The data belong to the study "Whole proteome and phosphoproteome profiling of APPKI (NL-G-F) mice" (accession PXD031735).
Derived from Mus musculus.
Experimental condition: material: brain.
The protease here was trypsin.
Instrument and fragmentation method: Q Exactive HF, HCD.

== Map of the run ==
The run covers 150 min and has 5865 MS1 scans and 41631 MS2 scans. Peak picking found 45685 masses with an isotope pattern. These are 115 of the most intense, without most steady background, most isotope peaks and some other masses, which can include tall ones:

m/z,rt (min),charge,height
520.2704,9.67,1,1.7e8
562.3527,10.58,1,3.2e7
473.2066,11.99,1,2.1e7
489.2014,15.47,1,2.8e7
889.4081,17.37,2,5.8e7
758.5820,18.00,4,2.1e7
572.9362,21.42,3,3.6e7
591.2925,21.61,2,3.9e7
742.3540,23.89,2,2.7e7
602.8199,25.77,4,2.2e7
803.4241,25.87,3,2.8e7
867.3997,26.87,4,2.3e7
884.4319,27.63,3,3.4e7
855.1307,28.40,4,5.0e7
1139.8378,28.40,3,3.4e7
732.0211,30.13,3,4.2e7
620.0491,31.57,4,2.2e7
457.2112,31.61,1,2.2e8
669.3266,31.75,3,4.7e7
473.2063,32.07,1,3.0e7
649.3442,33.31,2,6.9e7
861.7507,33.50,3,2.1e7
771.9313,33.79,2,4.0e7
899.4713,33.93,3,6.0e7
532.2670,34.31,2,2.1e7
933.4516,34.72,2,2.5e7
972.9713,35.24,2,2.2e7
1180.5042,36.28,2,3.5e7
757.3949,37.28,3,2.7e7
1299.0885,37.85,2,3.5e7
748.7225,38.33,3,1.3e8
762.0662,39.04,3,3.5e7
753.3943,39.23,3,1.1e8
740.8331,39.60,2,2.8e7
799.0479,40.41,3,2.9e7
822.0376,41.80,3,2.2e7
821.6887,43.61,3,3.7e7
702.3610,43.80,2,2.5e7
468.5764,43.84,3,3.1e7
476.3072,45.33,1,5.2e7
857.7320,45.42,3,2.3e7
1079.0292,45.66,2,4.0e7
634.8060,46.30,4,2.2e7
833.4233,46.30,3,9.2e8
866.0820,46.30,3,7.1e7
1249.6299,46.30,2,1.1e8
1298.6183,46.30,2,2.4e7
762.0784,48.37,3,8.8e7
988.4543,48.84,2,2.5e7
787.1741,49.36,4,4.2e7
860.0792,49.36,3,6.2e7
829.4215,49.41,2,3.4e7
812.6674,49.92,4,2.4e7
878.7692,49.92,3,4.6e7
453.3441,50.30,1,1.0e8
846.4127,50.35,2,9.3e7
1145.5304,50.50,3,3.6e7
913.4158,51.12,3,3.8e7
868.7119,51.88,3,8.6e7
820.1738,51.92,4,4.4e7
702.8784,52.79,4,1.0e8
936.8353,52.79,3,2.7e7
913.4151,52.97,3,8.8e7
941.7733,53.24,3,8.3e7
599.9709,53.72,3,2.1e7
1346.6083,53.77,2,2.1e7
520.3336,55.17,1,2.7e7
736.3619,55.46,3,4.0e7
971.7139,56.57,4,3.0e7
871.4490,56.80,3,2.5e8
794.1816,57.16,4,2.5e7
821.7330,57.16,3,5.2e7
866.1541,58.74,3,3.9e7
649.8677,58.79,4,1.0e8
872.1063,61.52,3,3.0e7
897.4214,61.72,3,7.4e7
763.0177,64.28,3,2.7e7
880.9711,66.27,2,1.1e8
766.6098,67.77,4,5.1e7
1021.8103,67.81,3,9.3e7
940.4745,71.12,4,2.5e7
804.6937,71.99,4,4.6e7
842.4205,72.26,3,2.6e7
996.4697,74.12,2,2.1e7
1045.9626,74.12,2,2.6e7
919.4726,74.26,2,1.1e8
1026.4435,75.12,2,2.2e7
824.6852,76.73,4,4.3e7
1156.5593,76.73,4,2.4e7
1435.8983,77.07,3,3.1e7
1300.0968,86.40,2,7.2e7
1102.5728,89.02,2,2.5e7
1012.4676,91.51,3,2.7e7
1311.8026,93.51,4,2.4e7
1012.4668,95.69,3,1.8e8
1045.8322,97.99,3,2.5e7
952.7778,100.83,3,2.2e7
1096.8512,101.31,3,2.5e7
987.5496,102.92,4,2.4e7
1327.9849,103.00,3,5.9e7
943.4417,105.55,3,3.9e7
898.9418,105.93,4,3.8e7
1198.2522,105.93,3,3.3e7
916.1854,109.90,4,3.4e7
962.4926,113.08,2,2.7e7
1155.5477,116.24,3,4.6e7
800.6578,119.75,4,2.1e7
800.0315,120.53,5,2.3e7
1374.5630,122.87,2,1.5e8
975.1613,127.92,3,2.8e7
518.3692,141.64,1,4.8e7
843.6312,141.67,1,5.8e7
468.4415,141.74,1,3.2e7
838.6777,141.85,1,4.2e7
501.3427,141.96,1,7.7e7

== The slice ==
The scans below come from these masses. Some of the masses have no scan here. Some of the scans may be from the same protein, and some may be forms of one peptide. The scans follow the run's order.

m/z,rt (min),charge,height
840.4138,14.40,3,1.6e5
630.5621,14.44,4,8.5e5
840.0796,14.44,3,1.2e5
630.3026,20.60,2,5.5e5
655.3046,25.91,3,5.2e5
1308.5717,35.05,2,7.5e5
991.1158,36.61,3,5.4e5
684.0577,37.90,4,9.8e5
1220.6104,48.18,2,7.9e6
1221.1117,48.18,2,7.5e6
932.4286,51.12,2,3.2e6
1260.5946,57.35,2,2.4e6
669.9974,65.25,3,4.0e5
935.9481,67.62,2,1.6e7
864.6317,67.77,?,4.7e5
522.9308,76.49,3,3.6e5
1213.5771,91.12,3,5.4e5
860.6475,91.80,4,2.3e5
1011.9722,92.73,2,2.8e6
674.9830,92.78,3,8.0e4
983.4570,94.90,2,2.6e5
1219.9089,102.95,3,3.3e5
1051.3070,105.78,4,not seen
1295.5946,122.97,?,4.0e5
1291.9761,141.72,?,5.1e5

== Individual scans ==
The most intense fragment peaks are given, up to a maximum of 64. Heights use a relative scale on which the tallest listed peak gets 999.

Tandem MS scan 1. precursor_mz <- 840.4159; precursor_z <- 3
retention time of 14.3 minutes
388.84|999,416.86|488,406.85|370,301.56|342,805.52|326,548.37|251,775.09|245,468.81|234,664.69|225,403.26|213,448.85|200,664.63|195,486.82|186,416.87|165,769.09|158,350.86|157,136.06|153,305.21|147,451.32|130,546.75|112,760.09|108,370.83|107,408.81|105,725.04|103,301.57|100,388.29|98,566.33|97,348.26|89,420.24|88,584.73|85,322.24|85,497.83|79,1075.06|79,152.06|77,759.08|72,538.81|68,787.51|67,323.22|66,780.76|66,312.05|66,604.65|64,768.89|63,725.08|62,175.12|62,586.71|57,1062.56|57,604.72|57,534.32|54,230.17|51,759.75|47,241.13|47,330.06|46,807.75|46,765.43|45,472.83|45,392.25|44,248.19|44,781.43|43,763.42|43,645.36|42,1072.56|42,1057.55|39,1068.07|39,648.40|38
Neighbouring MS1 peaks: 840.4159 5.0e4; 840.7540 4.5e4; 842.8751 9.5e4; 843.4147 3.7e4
Explained peaks:
305.21 → intact tag
392.25 → a1+
403.26 → y4++
420.24 → b1+
451.32 → y1+
548.37 → y2+
566.33 → y7++
645.36 → b3-H3PO4+
787.51 → y4-H2O+
805.52 → y4+
ID: (+304.21)-DRS(+79.97)PHRSS(+79.97)PNDTRPK(+304.21) as its M+1 isotope 40%; or (+304.21)-DRS(+79.97)PHRS(+79.97)SPNDTRPK(+304.21) as its M+1 isotope 15%

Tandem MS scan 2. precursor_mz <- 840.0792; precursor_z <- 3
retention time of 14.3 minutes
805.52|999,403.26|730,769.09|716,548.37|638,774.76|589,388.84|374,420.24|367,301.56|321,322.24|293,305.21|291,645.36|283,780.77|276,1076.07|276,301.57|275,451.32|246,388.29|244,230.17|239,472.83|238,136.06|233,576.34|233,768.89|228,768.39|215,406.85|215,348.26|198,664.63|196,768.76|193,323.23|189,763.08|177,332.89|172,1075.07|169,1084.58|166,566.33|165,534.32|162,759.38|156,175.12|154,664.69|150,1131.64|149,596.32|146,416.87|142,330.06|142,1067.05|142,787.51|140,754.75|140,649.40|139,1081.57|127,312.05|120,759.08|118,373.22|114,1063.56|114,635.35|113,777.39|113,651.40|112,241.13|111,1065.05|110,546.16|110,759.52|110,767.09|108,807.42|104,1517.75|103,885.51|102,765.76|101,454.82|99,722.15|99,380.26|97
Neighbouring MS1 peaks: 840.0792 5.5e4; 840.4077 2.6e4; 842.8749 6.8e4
Explained peaks:
305.21 → intact tag
403.26 → y4++
420.24 → b1+
451.32 → y1+
548.37 → y2+
566.33 → y7++
576.34 → b2+
645.36 → b3-H3PO4+
787.51 → y4-H2O+
805.52 → y4+
807.42 → p-H3PO4+++
1131.64 → y7+
ID: (+304.21)-DRS(+79.97)PHRSS(+79.97)PNDTRPK(+304.21) 75%; or (+304.21)-DRSPHRS(+79.97)S(+79.97)PNDTRPK(+304.21) 10%; or (+304.21)-DRS(+79.97)PHRS(+79.97)SPNDTRPK(+304.21) 10%

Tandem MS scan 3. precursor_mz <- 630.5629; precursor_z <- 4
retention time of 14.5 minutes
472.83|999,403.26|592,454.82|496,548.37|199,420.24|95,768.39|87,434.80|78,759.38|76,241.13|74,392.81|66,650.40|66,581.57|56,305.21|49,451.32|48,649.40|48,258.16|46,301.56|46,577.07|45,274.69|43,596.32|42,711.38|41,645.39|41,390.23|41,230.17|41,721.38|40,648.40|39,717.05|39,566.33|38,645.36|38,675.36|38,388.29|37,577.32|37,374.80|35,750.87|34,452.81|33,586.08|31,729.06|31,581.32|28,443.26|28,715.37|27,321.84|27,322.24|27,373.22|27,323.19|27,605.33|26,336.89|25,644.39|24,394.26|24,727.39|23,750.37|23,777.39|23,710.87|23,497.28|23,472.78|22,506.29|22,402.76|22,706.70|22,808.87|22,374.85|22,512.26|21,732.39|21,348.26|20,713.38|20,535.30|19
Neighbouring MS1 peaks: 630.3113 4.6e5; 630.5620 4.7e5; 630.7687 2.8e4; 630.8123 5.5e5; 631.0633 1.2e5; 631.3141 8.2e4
Explained peaks:
274.69 → y2++
305.21 → intact tag
323.19 → b3-H3PO4++
394.26 → y4-H3PO4++
420.24 → b1+
451.32 → y1+
548.37 → y2+
605.33 → b8-H3PO4++
645.36 → b3-H3PO4+
710.87 → b10-H3PO4++
711.38 → b10-H3PO4++ 13C
768.39 → b11-H3PO4++
808.87 → b11-NH3++
ID: (+304.21)-DRS(+79.97)PHRSSPNDT(+79.97)RPK(+304.21) as its M+1 isotope 25%; or (+304.21)-DRS(+79.97)PHRSS(+79.97)PNDTRPK(+304.21) as its M+1 isotope 10%; or (+304.21)-DRSPHRSS(+79.97)PNDT(+79.97)RPK(+304.21) as its M+1 isotope 5%

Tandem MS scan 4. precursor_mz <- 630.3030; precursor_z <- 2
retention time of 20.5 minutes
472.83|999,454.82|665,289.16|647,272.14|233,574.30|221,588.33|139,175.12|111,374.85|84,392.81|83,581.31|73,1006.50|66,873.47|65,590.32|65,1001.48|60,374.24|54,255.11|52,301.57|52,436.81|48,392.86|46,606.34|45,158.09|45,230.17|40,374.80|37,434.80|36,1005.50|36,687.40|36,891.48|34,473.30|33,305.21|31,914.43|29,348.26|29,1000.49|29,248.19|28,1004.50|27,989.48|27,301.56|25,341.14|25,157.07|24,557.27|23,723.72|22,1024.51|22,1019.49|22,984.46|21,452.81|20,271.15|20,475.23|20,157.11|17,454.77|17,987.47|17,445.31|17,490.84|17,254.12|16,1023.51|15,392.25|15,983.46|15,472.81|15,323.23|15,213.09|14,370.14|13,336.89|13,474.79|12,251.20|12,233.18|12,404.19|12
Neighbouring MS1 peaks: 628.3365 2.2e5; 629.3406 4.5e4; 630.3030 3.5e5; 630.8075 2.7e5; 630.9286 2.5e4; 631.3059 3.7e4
Explained peaks:
157.11 → y1-H2O+
158.09 → y1-NH3+
175.12 → y1+
271.15 → y2-H2O+
272.14 → y2-NH3+
289.16 → y2+
305.21 → intact tag
404.19 → y3+
473.30 → b2-H3PO4+
475.23 → y4+
557.27 → y5-NH3+
574.30 → y5+
581.31 → p-H3PO4++
588.33 → b3-H3PO4+
687.40 → b4-H3PO4+
873.47 → b6-H3PO4+
ID: (+304.21)-S(+79.97)VDVADNR 99%

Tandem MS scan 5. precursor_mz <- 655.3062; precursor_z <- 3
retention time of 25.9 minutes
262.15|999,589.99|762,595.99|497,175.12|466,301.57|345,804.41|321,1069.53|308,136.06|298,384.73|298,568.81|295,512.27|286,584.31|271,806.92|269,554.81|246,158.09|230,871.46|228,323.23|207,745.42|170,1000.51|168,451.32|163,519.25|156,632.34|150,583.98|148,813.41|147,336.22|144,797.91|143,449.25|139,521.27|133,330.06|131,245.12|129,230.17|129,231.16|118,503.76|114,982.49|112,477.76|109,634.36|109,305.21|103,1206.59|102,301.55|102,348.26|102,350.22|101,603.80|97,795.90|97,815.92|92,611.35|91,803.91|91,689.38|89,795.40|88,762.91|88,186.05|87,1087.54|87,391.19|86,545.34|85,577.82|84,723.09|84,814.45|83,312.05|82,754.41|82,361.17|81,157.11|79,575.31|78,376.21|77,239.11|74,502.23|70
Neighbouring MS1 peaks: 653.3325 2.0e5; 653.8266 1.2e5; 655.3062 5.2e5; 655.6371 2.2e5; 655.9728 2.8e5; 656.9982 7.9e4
Explained peaks:
157.11 → y1-H2O+
158.09 → y1-NH3+
175.12 → y1+
231.16 → b1++
245.12 → y2-NH3+
262.15 → y2+
305.21 → intact tag
350.22 → b3++
384.73 → b4-H3PO4++
391.19 → y3+
449.25 → b5-H3PO4++
477.76 → b6-H3PO4++
502.23 → y4-NH3+
519.25 → y4+
545.34 → b2-NH3+
632.34 → y5+
745.42 → y6+
814.45 → y7-H3PO4+
871.46 → y8-H3PO4+
1000.51 → y9-H3PO4+
ID: (+304.21)-RTHS(+79.97)EGS(+79.97)LLQESR 95%

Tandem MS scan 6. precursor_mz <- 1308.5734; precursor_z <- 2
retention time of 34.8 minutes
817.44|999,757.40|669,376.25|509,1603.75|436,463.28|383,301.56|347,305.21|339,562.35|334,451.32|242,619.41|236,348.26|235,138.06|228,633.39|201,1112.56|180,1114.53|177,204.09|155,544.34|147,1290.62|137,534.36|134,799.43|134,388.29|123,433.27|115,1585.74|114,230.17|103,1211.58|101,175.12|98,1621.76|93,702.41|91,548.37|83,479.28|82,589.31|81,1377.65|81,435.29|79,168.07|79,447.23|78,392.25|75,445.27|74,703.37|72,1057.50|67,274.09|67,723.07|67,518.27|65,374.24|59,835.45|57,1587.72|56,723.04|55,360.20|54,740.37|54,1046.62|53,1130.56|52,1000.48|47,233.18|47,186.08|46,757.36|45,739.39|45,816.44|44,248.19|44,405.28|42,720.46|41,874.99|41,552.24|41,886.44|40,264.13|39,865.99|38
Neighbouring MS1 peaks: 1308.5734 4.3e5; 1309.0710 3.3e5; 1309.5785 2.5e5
Explained peaks:
175.12 → y1+
305.21 → intact tag
348.26 → a1+
360.20 → y3+
376.25 → b1+
435.29 → a2+
445.27 → b2-H2O+
447.23 → y4+
463.28 → b2+
518.27 → y5+
534.36 → a3+
544.34 → b3-H2O+
552.24 → internal-PPGGNE
562.35 → b3+
589.31 → y6+
633.39 → b4+
702.41 → b5-H3PO4+
739.39 → y8-H2O+
740.37 → y8-NH3+
757.40 → y8+
817.44 → b6-H3PO4+
886.44 → y9+
1000.48 → y10+
1057.50 → y11+
1114.53 → y12+
1211.58 → y13+
1290.62 → y14-H2O+
1377.65 → y15-H3PO4+
1603.75 → y17-H3PO4+
ID: (+304.21)-ASVAS(+79.97)DPES(+79.97)PPGGNEPAAASGQR 99%

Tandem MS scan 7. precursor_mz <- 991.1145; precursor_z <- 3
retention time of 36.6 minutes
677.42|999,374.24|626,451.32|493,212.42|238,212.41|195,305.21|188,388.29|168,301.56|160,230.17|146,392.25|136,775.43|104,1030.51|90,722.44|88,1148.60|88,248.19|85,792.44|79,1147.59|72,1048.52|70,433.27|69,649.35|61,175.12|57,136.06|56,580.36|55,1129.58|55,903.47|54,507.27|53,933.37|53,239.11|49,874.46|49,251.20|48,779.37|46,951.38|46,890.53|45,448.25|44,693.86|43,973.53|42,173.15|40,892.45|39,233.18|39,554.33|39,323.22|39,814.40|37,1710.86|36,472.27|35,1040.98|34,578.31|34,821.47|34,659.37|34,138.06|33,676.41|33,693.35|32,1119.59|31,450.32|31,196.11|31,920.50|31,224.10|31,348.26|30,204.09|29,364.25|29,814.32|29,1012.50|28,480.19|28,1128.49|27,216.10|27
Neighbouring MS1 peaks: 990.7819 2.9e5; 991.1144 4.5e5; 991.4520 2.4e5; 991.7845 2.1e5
Explained peaks:
216.10 → internal-TN
239.11 → internal-HT
305.21 → intact tag
364.25 → a1+
392.25 → b1+
451.32 → y1+
580.36 → y2+
659.37 → b4-H3PO4+
677.42 → y3+
693.35 → b11-H3PO4++
693.86 → b11-H3PO4++ 13C
792.44 → y4+
814.40 → y12-H3PO4++
874.46 → b6-H3PO4+
903.47 → y5-NH3+
920.50 → y5+
1048.52 → b8-H3PO4+
1128.49 → b8-H2O+
1147.59 → b9-H3PO4+
1148.60 → b9-H3PO4+ 13C
ID: (+304.21)-SPT(+79.97)STNSSVHTGS(+79.97)DVEQDPEK(+304.21) as its M+1 isotope 25%; or (+304.21)-SPTS(+79.97)TNSSVHTGS(+79.97)DVEQDPEK(+304.21) as its M+1 isotope 20%; or (+304.21)-S(+79.97)PTSTNSSVHTGS(+79.97)DVEQDPEK(+304.21) as its M+1 isotope 15%; or (+304.21)-SPTST(+79.97)NSSVHTGS(+79.97)DVEQDPEK(+304.21) as its M+1 isotope 10%

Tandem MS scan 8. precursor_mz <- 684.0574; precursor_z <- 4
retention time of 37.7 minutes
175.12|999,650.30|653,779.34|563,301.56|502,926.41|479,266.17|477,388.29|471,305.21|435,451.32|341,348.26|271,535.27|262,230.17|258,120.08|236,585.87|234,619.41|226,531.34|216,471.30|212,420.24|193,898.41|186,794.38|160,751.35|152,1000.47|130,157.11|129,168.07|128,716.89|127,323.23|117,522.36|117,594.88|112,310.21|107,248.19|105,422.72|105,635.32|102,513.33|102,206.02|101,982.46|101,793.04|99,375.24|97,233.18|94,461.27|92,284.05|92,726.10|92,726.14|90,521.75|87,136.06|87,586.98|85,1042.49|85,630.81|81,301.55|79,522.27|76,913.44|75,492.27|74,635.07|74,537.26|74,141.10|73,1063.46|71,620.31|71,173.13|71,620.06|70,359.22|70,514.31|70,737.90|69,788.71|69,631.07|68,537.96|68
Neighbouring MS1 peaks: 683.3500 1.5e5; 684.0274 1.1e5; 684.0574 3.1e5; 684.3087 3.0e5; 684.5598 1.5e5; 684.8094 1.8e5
Explained peaks:
120.08 → Imm-F
157.11 → y1-H2O+
175.12 → y1+
266.17 → y4++
305.21 → intact tag
420.24 → b1+
422.72 → y7-H3PO4++
513.33 → y4-H2O+
514.31 → y4-NH3+
531.34 → y4+
535.27 → b2+
650.30 → b3+
751.35 → a4+
779.34 → b4+
898.41 → a5+
926.41 → b5+
1063.46 → b6+
ID: (+304.21)-DDDEFHK(+304.21)S(+79.97)ES(+79.97)EDSIRR 99%

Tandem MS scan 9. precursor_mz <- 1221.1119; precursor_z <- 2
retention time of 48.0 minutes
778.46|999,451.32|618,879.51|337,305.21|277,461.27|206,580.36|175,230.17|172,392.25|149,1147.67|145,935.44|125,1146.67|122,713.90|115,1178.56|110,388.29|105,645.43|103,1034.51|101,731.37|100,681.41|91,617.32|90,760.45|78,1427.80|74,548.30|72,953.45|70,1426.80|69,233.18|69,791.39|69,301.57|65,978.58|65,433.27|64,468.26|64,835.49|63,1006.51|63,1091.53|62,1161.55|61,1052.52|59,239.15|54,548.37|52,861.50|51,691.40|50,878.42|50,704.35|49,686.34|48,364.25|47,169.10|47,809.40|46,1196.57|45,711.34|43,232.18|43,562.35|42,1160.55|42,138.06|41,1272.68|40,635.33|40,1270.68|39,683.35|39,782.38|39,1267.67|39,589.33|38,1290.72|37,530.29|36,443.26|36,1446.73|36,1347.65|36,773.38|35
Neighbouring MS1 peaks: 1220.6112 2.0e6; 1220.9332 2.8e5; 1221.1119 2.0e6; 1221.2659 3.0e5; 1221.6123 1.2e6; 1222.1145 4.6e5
Explained peaks:
169.10 → internal-PA
305.21 → intact tag
364.25 → a1+
392.25 → b1+
451.32 → y1+
461.27 → b2-H3PO4+
548.30 → b3-H3PO4+
562.35 → y2-H2O+
580.36 → y2+
635.33 → b4-H3PO4+
681.41 → y3+
760.45 → y4-H2O+
778.46 → y4+
809.40 → b6-H3PO4+
861.50 → y5-H2O+
879.51 → y5+
953.45 → b8-H3PO4+
978.58 → y6+
1052.52 → b9-H3PO4+
1146.67 → y8+
1147.67 → y8+ 13C
1196.57 → b11-H3PO4+
1290.72 → y10+
ID: (+304.21)-SS(+79.97)SSSSSGVGSPAVTPTEK(+304.21) as its M+1 isotope 35%; or (+304.21)-SSS(+79.97)SSSSGVGSPAVTPTEK(+304.21) as its M+1 isotope 20%; or (+304.21)-SSSS(+79.97)SSSGVGSPAVTPTEK(+304.21) as its M+1 isotope 15%; or (+304.21)-SSSSS(+79.97)SSGVGSPAVTPTEK(+304.21) as its M+1 isotope 10%

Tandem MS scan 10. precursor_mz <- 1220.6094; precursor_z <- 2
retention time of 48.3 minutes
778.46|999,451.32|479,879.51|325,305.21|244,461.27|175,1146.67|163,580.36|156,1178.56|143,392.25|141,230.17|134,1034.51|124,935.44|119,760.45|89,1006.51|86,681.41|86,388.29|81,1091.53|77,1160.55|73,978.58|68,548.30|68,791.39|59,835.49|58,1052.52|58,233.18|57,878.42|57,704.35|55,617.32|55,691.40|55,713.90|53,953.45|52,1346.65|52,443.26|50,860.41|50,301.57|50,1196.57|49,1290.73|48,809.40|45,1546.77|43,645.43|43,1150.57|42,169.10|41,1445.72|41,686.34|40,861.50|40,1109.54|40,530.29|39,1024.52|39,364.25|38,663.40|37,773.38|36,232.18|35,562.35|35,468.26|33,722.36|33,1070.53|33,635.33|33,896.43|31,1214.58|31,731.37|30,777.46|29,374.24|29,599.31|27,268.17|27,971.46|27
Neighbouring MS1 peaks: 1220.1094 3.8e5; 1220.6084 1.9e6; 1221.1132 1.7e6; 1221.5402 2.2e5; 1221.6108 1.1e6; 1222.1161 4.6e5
Explained peaks:
169.10 → internal-PA
268.17 → internal-PAV
305.21 → intact tag
364.25 → a1+
392.25 → b1+
451.32 → y1+
461.27 → b2-H3PO4+
548.30 → b3-H3PO4+
562.35 → y2-H2O+
580.36 → y2+
635.33 → b4-H3PO4+
663.40 → y3-H2O+
681.41 → y3+
722.36 → b5-H3PO4+
760.45 → y4-H2O+
778.46 → y4+
809.40 → b6-H3PO4+
861.50 → y5-H2O+
879.51 → y5+
896.43 → b7-H3PO4+
953.45 → b8-H3PO4+
978.58 → y6+
1052.52 → b9-H3PO4+
1109.54 → b10-H3PO4+
1146.67 → y8+
1196.57 → b11-H3PO4+
1290.73 → y10+
ID: (+304.21)-SS(+79.97)SSSSSGVGSPAVTPTEK(+304.21) 35%; or (+304.21)-SSS(+79.97)SSSSGVGSPAVTPTEK(+304.21) 20%; or (+304.21)-SSSS(+79.97)SSSGVGSPAVTPTEK(+304.21) 10%; or (+304.21)-SSSSS(+79.97)SSGVGSPAVTPTEK(+304.21) 10%

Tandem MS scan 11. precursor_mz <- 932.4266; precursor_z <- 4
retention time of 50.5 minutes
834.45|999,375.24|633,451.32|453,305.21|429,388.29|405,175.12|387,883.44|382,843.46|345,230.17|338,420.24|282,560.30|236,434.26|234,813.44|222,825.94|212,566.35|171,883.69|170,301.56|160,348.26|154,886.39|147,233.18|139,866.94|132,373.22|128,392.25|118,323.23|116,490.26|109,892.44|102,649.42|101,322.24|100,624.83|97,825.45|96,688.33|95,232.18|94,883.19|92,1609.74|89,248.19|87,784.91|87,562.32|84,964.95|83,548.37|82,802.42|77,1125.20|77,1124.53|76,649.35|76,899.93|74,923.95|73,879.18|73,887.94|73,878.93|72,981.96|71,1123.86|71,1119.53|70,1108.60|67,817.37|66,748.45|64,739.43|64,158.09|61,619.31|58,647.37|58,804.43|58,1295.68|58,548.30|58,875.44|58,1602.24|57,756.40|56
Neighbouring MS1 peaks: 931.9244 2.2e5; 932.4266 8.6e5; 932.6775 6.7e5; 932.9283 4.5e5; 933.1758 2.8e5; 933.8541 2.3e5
Explained peaks:
158.09 → y1-NH3+
175.12 → y1+
305.21 → intact tag
375.24 → y3+
434.26 → b1+
490.26 → y4+
562.32 → b2+
619.31 → y5+
649.35 → b3+
688.33 → y6-H3PO4+
784.91 → b9++
817.37 → y7-H3PO4+
892.44 → b6+
899.93 → b11++
ID: (+304.21)-EQSGGEEK(+304.21)DDDEFHK(+304.21)S(+79.97)ES(+79.97)EDSIR as its M+1 isotope 98%

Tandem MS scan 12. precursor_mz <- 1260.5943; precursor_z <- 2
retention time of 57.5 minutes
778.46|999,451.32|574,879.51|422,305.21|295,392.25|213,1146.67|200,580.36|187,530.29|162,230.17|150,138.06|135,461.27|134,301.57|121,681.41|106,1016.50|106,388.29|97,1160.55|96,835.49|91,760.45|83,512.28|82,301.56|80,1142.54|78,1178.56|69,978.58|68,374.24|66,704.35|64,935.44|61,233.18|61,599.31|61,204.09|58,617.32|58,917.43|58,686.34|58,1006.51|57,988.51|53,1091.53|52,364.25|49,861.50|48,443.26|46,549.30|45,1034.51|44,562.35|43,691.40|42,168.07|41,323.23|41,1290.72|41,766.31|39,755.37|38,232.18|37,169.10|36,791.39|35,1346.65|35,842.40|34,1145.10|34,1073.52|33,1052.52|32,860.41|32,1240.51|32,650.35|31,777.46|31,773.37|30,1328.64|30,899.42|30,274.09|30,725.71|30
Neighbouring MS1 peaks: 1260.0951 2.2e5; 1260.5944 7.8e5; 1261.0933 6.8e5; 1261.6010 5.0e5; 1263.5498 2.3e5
Explained peaks:
169.10 → internal-PA
305.21 → intact tag
364.25 → a1+
392.25 → b1+
451.32 → y1+
461.27 → b2-H3PO4+
562.35 → y2-H2O+
580.36 → y2+
681.41 → y3+
760.45 → y4-H2O+
778.46 → y4+
861.50 → y5-H2O+
879.51 → y5+
978.58 → y6+
1052.52 → b9-H3PO4+
1146.67 → y8+
ID: (+304.21)-SS(+79.97)SSSSSGVGS(+79.97)PAVTPTEK(+304.21) 15%; or (+304.21)-SS(+79.97)SSSSS(+79.97)GVGSPAVTPTEK(+304.21) 5%; or (+304.21)-SS(+79.97)SSSS(+79.97)SGVGSPAVTPTEK(+304.21) 5%; or (+304.21)-SSSSS(+79.97)SSGVGS(+79.97)PAVTPTEK(+304.21) 5%

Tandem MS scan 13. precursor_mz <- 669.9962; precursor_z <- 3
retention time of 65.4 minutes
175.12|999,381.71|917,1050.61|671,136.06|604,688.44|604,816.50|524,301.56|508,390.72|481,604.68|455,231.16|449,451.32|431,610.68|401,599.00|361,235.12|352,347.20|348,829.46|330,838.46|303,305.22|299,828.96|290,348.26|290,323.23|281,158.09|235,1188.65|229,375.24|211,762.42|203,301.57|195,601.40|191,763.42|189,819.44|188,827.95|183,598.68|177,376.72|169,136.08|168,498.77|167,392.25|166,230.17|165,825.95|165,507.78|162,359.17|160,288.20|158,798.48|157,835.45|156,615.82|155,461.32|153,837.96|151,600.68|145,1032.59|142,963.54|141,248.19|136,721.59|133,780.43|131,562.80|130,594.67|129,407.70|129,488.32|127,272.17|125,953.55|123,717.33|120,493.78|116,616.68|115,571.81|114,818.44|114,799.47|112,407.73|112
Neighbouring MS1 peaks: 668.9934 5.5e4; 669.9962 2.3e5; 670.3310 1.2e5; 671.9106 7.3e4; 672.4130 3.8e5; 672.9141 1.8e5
Explained peaks:
136.08 → Imm-Y
158.09 → y1-NH3+
175.12 → y1+
231.16 → b1++
288.20 → y2+
305.22 → intact tag
347.20 → b3-H3PO4++
375.24 → y3+
461.32 → b1+
488.32 → y4+
601.40 → y5+
688.44 → y6+
798.48 → y7-H2O+
799.47 → y7-NH3+
816.50 → y7+
953.55 → y8+
1032.59 → y9-H2O+
1050.61 → y9+
ID: (+304.21)-RYS(+79.97)S(+79.97)PHQSLLSIR 90%; or (+304.21)-RY(+79.97)SS(+79.97)PHQSLLSIR 5%

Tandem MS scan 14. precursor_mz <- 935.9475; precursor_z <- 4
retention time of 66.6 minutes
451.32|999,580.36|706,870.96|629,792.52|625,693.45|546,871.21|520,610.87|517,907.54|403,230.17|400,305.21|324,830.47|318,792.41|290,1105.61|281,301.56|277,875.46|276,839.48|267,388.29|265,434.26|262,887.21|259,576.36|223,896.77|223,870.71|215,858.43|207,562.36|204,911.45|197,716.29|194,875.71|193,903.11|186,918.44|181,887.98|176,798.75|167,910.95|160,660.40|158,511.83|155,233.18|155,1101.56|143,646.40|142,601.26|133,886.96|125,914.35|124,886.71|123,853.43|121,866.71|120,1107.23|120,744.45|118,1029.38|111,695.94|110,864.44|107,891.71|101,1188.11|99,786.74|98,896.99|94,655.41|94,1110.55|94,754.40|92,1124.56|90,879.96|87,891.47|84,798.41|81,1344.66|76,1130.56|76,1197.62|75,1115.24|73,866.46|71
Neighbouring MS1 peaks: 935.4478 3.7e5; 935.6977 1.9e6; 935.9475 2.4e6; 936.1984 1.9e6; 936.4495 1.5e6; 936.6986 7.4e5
Explained peaks: no assignments
ID: unknown

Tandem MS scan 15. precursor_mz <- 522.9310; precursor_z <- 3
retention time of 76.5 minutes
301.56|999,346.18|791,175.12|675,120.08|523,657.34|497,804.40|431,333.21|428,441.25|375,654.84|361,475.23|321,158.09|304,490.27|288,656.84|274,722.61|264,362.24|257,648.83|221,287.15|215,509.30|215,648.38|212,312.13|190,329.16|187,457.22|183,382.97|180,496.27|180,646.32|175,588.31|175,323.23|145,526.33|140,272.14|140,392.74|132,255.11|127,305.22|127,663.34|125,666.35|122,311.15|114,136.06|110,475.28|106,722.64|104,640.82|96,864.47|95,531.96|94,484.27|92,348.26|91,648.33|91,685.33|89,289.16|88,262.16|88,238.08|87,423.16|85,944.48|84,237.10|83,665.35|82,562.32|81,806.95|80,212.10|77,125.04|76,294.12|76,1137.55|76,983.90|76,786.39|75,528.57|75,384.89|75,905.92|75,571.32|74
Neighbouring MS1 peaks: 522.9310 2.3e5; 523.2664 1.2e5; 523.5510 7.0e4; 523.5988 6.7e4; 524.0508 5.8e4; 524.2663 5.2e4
Explained peaks:
120.08 → Imm-F
158.09 → y1-NH3+
175.12 → y1+
272.14 → y2-NH3+
289.16 → y2+
305.22 → intact tag
329.16 → y3-NH3+
333.21 → b3++
346.18 → y3+
362.24 → b1+
441.25 → b5-H3PO4++
457.22 → y4-H2O+
475.23 → y4+
490.27 → p-H3PO4+++
509.30 → b2+
562.32 → b7-H3PO4++
588.31 → y5+
648.38 → b3-NH3+
804.40 → y7-H3PO4+
ID: (+304.21)-GFRFS(+79.97)IEGNR 99%

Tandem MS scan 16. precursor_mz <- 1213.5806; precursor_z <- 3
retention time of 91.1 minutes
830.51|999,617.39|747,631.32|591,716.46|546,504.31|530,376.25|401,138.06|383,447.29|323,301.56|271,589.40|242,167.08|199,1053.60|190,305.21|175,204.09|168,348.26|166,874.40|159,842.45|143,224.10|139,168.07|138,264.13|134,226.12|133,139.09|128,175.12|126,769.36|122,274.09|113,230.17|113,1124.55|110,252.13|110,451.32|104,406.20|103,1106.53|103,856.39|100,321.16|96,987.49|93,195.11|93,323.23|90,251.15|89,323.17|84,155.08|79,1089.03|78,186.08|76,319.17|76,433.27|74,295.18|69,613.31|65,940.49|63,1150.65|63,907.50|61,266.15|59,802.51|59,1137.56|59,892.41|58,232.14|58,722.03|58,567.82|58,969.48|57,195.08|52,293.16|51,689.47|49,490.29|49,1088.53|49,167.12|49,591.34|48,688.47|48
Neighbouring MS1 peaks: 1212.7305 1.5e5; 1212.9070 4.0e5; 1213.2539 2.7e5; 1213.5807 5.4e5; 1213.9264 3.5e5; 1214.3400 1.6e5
Explained peaks:
155.08 → internal-PG
167.12 → internal-PP-CO
175.12 → y1+
195.11 → internal-PP
226.12 → internal-PQ
232.14 → y2+
251.15 → internal-IH
305.21 → intact tag
319.17 → y3+
348.26 → a1+
376.25 → b1+
406.20 → y4+
447.29 → b2+
504.31 → b3+
589.40 → a4+
613.31 → y6-H2O+
617.39 → b4+
631.32 → y6+
688.47 → a5+
689.47 → a5+ 13C
716.46 → b5+
802.51 → a6+
830.51 → b6+
874.40 → y9-H3PO4+
987.49 → y10-H3PO4+
1053.60 → b9-H3PO4+
1124.55 → y11-H3PO4+
1150.65 → b10-H3PO4+
ID: (+304.21)-AAGLVNPGS(+79.97)PPPPTQQNQYIHISSS(+79.97)PQSSGR as its M+2 isotope 65%; or (+304.21)-AAGLVNPGS(+79.97)PPPPTQQNQYIHIS(+79.97)SSPQSSGR as its M+2 isotope 15%; or (+304.21)-AAGLVNPGS(+79.97)PPPPTQQNQYIHISS(+79.97)SPQSSGR as its M+2 isotope 10%; or (+304.21)-AAGLVNPGSPPPPTQQNQY(+79.97)IHISSS(+79.97)PQSSGR as its M+2 isotope 5%

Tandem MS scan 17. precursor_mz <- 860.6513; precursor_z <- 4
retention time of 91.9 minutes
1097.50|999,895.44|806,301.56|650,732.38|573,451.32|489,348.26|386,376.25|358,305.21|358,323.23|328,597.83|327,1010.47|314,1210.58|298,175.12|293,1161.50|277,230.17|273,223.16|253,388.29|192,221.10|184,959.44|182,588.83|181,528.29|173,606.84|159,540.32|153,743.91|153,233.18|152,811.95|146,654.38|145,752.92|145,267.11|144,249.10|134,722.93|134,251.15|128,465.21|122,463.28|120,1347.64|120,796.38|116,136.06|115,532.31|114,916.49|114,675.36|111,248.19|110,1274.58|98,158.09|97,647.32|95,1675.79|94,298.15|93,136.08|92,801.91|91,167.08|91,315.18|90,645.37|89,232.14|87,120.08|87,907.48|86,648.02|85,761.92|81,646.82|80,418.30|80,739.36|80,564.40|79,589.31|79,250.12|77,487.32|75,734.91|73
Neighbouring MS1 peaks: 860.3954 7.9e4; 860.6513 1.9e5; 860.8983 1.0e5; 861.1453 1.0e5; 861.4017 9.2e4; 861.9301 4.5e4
Explained peaks:
120.08 → Imm-F
136.08 → Imm-Y
158.09 → y1-NH3+
175.12 → y1+
232.14 → y2+
305.21 → intact tag
315.18 → y3-CH4SO+
348.26 → a1+
376.25 → b1+
463.28 → b2+
465.21 → internal-PTEH
528.29 → y6-CH4SO+
532.31 → b3-H3PO4+
540.32 → b5-H3PO4++
589.31 → b5++
597.83 → b6-H3PO4++
646.82 → b6++
647.32 → b6++ 13C
654.38 → b7-H3PO4++
675.36 → y7-CH4SO+
732.38 → y8-CH4SO+
739.36 → y7+
796.38 → y8+
801.91 → b9-H3PO4++
895.44 → y9-CH4SO+
959.44 → y9+
1010.47 → y10-CH4SO+
1097.50 → y11-CH4SO+
1161.50 → y11+
1210.58 → y12-CH4SO+
1274.58 → y12+
1347.64 → y13-CH4SO+
ID: (+304.21)-ASS(+79.97)K(+304.21)N(+0.98)DLQS(+79.97)PTEHISDYGFGGVM(+15.99)GR as its M+1 isotope 90%

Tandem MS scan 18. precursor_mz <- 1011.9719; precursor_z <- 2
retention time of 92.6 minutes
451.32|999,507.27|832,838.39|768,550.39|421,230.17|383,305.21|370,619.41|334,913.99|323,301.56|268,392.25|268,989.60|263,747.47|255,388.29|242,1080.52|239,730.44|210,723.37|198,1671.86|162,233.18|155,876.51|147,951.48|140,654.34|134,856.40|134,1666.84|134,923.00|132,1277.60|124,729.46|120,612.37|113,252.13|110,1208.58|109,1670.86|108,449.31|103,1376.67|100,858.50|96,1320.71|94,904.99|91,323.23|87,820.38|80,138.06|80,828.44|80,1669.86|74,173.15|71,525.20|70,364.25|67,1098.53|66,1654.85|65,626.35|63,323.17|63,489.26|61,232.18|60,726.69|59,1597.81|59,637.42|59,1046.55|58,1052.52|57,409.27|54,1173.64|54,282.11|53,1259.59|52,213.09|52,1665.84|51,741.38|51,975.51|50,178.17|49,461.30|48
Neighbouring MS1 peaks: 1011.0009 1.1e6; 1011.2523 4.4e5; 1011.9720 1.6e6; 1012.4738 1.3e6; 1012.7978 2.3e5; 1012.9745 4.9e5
Explained peaks:
305.21 → intact tag
364.25 → a1+
392.25 → b1+
451.32 → y1+
489.26 → b2-H2O+
507.27 → b2+
550.39 → y2+
619.41 → y3-H3PO4+
626.35 → a3+
654.34 → b3+
723.37 → b4-H3PO4+
747.47 → y4-H3PO4+
838.39 → b5-H3PO4+
876.51 → y5-H3PO4+
951.48 → b6-H3PO4+
989.60 → y6-H3PO4+
1080.52 → b7-H3PO4+
1208.58 → b8-H3PO4+
ID: (+304.21)-SDFS(+79.97)DLEQS(+79.97)VK(+304.21) 99%

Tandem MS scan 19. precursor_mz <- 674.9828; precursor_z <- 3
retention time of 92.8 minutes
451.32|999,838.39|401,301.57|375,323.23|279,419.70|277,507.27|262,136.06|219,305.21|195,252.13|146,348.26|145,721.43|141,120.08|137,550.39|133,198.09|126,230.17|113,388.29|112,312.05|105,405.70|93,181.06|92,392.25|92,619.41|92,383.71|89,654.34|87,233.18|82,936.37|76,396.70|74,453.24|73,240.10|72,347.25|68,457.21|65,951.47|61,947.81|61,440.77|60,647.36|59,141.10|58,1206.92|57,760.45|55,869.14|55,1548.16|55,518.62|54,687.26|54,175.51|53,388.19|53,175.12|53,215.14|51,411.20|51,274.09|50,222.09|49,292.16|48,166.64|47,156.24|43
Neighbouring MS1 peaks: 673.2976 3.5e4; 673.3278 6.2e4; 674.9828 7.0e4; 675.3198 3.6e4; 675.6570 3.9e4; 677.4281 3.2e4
The same neutral mass as scan 18, in a different charge state and at about the same time. The peaks in common include scan 18's b1+, b2+, b3+, y1+ and y2+.
Explained peaks:
120.08 → Imm-F
305.21 → intact tag
392.25 → b1+
451.32 → y1+
507.27 → b2+
550.39 → y2+
619.41 → y3-H3PO4+
654.34 → b3+
838.39 → b5-H3PO4+
936.37 → b5+
951.47 → b6-H3PO4+
ID: (+304.21)-SDFS(+79.97)DLEQS(+79.97)VK(+304.21) 99%

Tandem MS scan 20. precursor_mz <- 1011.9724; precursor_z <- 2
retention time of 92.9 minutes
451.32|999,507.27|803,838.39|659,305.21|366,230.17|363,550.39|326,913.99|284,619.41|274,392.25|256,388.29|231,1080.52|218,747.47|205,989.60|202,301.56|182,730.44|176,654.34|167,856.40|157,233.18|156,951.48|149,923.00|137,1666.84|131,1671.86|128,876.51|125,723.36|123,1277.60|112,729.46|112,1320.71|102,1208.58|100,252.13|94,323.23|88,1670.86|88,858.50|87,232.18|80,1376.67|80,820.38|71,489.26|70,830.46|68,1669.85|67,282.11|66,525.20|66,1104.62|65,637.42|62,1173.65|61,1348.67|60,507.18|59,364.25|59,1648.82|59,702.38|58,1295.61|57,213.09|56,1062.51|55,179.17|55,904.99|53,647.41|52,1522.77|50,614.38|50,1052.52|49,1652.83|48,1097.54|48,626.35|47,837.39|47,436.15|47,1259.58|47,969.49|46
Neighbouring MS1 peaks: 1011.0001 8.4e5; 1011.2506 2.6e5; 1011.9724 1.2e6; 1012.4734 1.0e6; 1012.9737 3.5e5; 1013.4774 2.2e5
Same precursor as scan 18 and at about the same time. The peaks in common include scan 18's b1+, b2+, b3+, y1+ and y2+.
Explained peaks:
305.21 → intact tag
364.25 → a1+
392.25 → b1+
451.32 → y1+
489.26 → b2-H2O+
507.27 → b2+
550.39 → y2+
619.41 → y3-H3PO4+
626.35 → a3+
654.34 → b3+
723.36 → b4-H3PO4+
747.47 → y4-H3PO4+
838.39 → b5-H3PO4+
876.51 → y5-H3PO4+
951.48 → b6-H3PO4+
989.60 → y6-H3PO4+
1080.52 → b7-H3PO4+
1104.62 → y7-H3PO4+
1208.58 → b8-H3PO4+
ID: (+304.21)-SDFS(+79.97)DLEQS(+79.97)VK(+304.21) 99%

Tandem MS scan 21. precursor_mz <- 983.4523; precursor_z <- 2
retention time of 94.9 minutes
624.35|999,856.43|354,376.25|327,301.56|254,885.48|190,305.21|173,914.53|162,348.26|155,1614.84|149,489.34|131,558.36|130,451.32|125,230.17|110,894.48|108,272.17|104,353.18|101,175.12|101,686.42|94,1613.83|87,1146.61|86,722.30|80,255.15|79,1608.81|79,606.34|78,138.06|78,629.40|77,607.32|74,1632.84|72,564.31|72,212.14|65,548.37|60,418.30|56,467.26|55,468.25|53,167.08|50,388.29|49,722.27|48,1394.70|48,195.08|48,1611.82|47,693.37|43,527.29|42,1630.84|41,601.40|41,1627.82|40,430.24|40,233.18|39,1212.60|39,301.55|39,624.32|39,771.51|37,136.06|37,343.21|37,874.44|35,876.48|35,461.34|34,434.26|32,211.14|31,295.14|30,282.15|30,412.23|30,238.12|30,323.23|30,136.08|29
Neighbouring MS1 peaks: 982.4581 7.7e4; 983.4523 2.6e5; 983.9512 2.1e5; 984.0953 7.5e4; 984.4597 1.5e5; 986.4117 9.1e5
Explained peaks:
136.08 → Imm-Y
175.12 → y1+
255.15 → y2-NH3+
272.17 → y2+
282.15 → internal-PPS
305.21 → intact tag
343.21 → y3+
348.26 → a1+
353.18 → internal-PPSA
376.25 → b1+
412.23 → y4-H2O+
430.24 → y4+
461.34 → a2+
489.34 → b2+
527.29 → y5+
558.36 → b3-H3PO4+
606.34 → y6-H2O+
607.32 → y6-NH3+
624.35 → y6+
629.40 → b4-H3PO4+
686.42 → b5-H3PO4+
693.37 → y7-H3PO4+
856.43 → y8-H3PO4+
914.53 → b7-H3PO4+
1212.60 → y12-H3PO4+
ID: (+304.21)-ALS(+79.97)AGLDYS(+79.97)PPSAPR 90%

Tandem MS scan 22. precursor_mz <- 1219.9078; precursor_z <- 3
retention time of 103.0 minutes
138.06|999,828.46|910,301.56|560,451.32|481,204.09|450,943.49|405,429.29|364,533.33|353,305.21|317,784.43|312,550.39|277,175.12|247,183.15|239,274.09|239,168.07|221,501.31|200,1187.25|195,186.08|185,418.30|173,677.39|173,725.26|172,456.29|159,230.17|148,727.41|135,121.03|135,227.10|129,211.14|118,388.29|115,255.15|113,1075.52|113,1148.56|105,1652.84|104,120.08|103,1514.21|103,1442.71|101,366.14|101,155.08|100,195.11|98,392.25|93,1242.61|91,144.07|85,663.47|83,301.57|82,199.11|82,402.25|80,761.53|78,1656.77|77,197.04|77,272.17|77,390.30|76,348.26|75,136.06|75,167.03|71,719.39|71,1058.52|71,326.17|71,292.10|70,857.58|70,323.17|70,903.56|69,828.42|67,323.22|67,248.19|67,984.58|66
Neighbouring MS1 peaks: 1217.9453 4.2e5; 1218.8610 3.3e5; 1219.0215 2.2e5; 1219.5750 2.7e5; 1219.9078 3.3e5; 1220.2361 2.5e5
Explained peaks: no assignments
ID: no peptide assigned

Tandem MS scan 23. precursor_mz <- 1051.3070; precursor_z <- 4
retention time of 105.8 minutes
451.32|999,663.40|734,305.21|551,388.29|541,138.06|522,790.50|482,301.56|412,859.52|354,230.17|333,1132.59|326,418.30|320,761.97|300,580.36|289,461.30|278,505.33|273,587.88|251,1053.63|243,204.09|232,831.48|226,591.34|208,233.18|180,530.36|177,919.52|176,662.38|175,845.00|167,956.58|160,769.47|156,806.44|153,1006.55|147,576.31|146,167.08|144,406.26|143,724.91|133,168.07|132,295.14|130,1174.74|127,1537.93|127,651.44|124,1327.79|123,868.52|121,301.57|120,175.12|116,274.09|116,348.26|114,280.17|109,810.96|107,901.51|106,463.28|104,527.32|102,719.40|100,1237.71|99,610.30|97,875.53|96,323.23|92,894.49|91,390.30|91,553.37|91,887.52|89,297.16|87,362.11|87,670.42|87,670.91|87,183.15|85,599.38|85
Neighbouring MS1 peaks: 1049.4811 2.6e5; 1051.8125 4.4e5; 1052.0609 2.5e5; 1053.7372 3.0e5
Explained peaks:
297.16 → internal-PQA
305.21 → intact tag
406.26 → b1+
451.32 → y1+
463.28 → b2+
591.34 → b3+
662.38 → b4+
663.40 → y3+
719.40 → b5+
769.47 → y8++
806.44 → b6+
831.48 → b12-H3PO4++
868.52 → y10++
875.53 → internal-PIMTK(+304.21)
901.51 → b7-H2O+
919.52 → b7+
1006.55 → b8+
1132.59 → b10-H3PO4+
1327.79 → y6+
1537.93 → y8+
ID: (+304.21)-TGQAGSLSGS(+79.97)PK(+304.21)PFS(+79.97)PQAPTPIMTK(+304.21)PDK(+304.21) 80%; or (+304.21)-TGQAGSLSGS(+79.97)PK(+304.21)PFSPQAPT(+79.97)PIMTK(+304.21)PDK(+304.21) 15%

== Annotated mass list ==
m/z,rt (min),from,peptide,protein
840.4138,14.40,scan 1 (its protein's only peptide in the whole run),(+304.21)-DRS(+79.97)PHRSS(+79.97)PNDTRPK(+304.21) as its M+1 isotope (only a guess),"Phf6, if the peptide is right (rests on one peptide)"
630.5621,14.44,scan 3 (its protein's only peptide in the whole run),(+304.21)-DRS(+79.97)PHRSSPNDT(+79.97)RPK(+304.21) as its M+1 isotope (only a guess),"Phf6, if the peptide is right (rests on one peptide)"
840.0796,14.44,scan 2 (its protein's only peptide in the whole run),(+304.21)-DRS(+79.97)PHRSS(+79.97)PNDTRPK(+304.21) (site uncertain),Phf6 (rests on one peptide)
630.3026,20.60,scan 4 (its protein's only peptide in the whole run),(+304.21)-S(+79.97)VDVADNR,Asb3 (rests on one peptide)
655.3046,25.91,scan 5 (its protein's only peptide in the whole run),(+304.21)-RTHS(+79.97)EGS(+79.97)LLQESR,Rgs3 (rests on one peptide)
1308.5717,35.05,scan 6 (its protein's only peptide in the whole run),(+304.21)-ASVAS(+79.97)DPES(+79.97)PPGGNEPAAASGQR,Rnmt (rests on one peptide)
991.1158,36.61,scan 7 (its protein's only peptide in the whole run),(+304.21)-SPT(+79.97)STNSSVHTGS(+79.97)DVEQDPEK(+304.21) as its M+1 isotope (only a guess),"Zmynd8, if the peptide is right (rests on one peptide)"
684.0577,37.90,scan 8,(+304.21)-DDDEFHK(+304.21)S(+79.97)ES(+79.97)EDSIRR,Scn1a
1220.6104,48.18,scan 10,(+304.21)-SS(+79.97)SSSSSGVGSPAVTPTEK(+304.21) (only a guess),"Srgap3, if the peptide is right"
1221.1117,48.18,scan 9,(+304.21)-SS(+79.97)SSSSSGVGSPAVTPTEK(+304.21) as its M+1 isotope (only a guess),"Srgap3, if the peptide is right"
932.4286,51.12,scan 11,(+304.21)-EQSGGEEK(+304.21)DDDEFHK(+304.21)S(+79.97)ES(+79.97)EDSIR as its M+1 isotope,Scn1a
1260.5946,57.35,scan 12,(+304.21)-SS(+79.97)SSSSSGVGS(+79.97)PAVTPTEK(+304.21) (only a guess),"Srgap3, if the peptide is right"
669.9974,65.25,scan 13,(+304.21)-RYS(+79.97)S(+79.97)PHQSLLSIR (site uncertain),Scn1a
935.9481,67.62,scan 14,unknown,-
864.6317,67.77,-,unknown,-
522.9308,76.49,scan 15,(+304.21)-GFRFS(+79.97)IEGNR,Scn1a
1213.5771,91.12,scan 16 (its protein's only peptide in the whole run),(+304.21)-AAGLVNPGS(+79.97)PPPPTQQNQYIHISSS(+79.97)PQSSGR as its M+2 isotope (site uncertain),Atxn1 (rests on one peptide)
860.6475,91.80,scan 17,(+304.21)-ASS(+79.97)K(+304.21)N(+0.98)DLQS(+79.97)PTEHISDYGFGGVM(+15.99)GR as its M+1 isotope,Srgap3
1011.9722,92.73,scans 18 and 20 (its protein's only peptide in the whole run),(+304.21)-SDFS(+79.97)DLEQS(+79.97)VK(+304.21),Sema4d (rests on one peptide)
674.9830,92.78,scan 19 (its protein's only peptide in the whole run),(+304.21)-SDFS(+79.97)DLEQS(+79.97)VK(+304.21),Sema4d (rests on one peptide)
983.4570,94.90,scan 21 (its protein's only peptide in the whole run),(+304.21)-ALS(+79.97)AGLDYS(+79.97)PPSAPR,Atxn1 (rests on one peptide)
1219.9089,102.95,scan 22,unknown,-
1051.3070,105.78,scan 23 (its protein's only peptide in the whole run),(+304.21)-TGQAGSLSGS(+79.97)PK(+304.21)PFS(+79.97)PQAPTPIMTK(+304.21)PDK(+304.21) (site uncertain),Zmynd8 (rests on one peptide)
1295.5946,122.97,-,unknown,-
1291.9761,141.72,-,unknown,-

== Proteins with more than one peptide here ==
- Scans 8, 11, 13 and 15: 4 peptides of Sodium channel protein type 1 subunit alpha (Scn1a, A2APX8). These scans cover residues 508-531, 533-542 and 548-560 of its 2009 residues.
- Scans 16 and 21: 2 peptides of Ataxin-1 (Atxn1, P54254). These scans cover residues 79-93 and 205-235 of its 791 residues.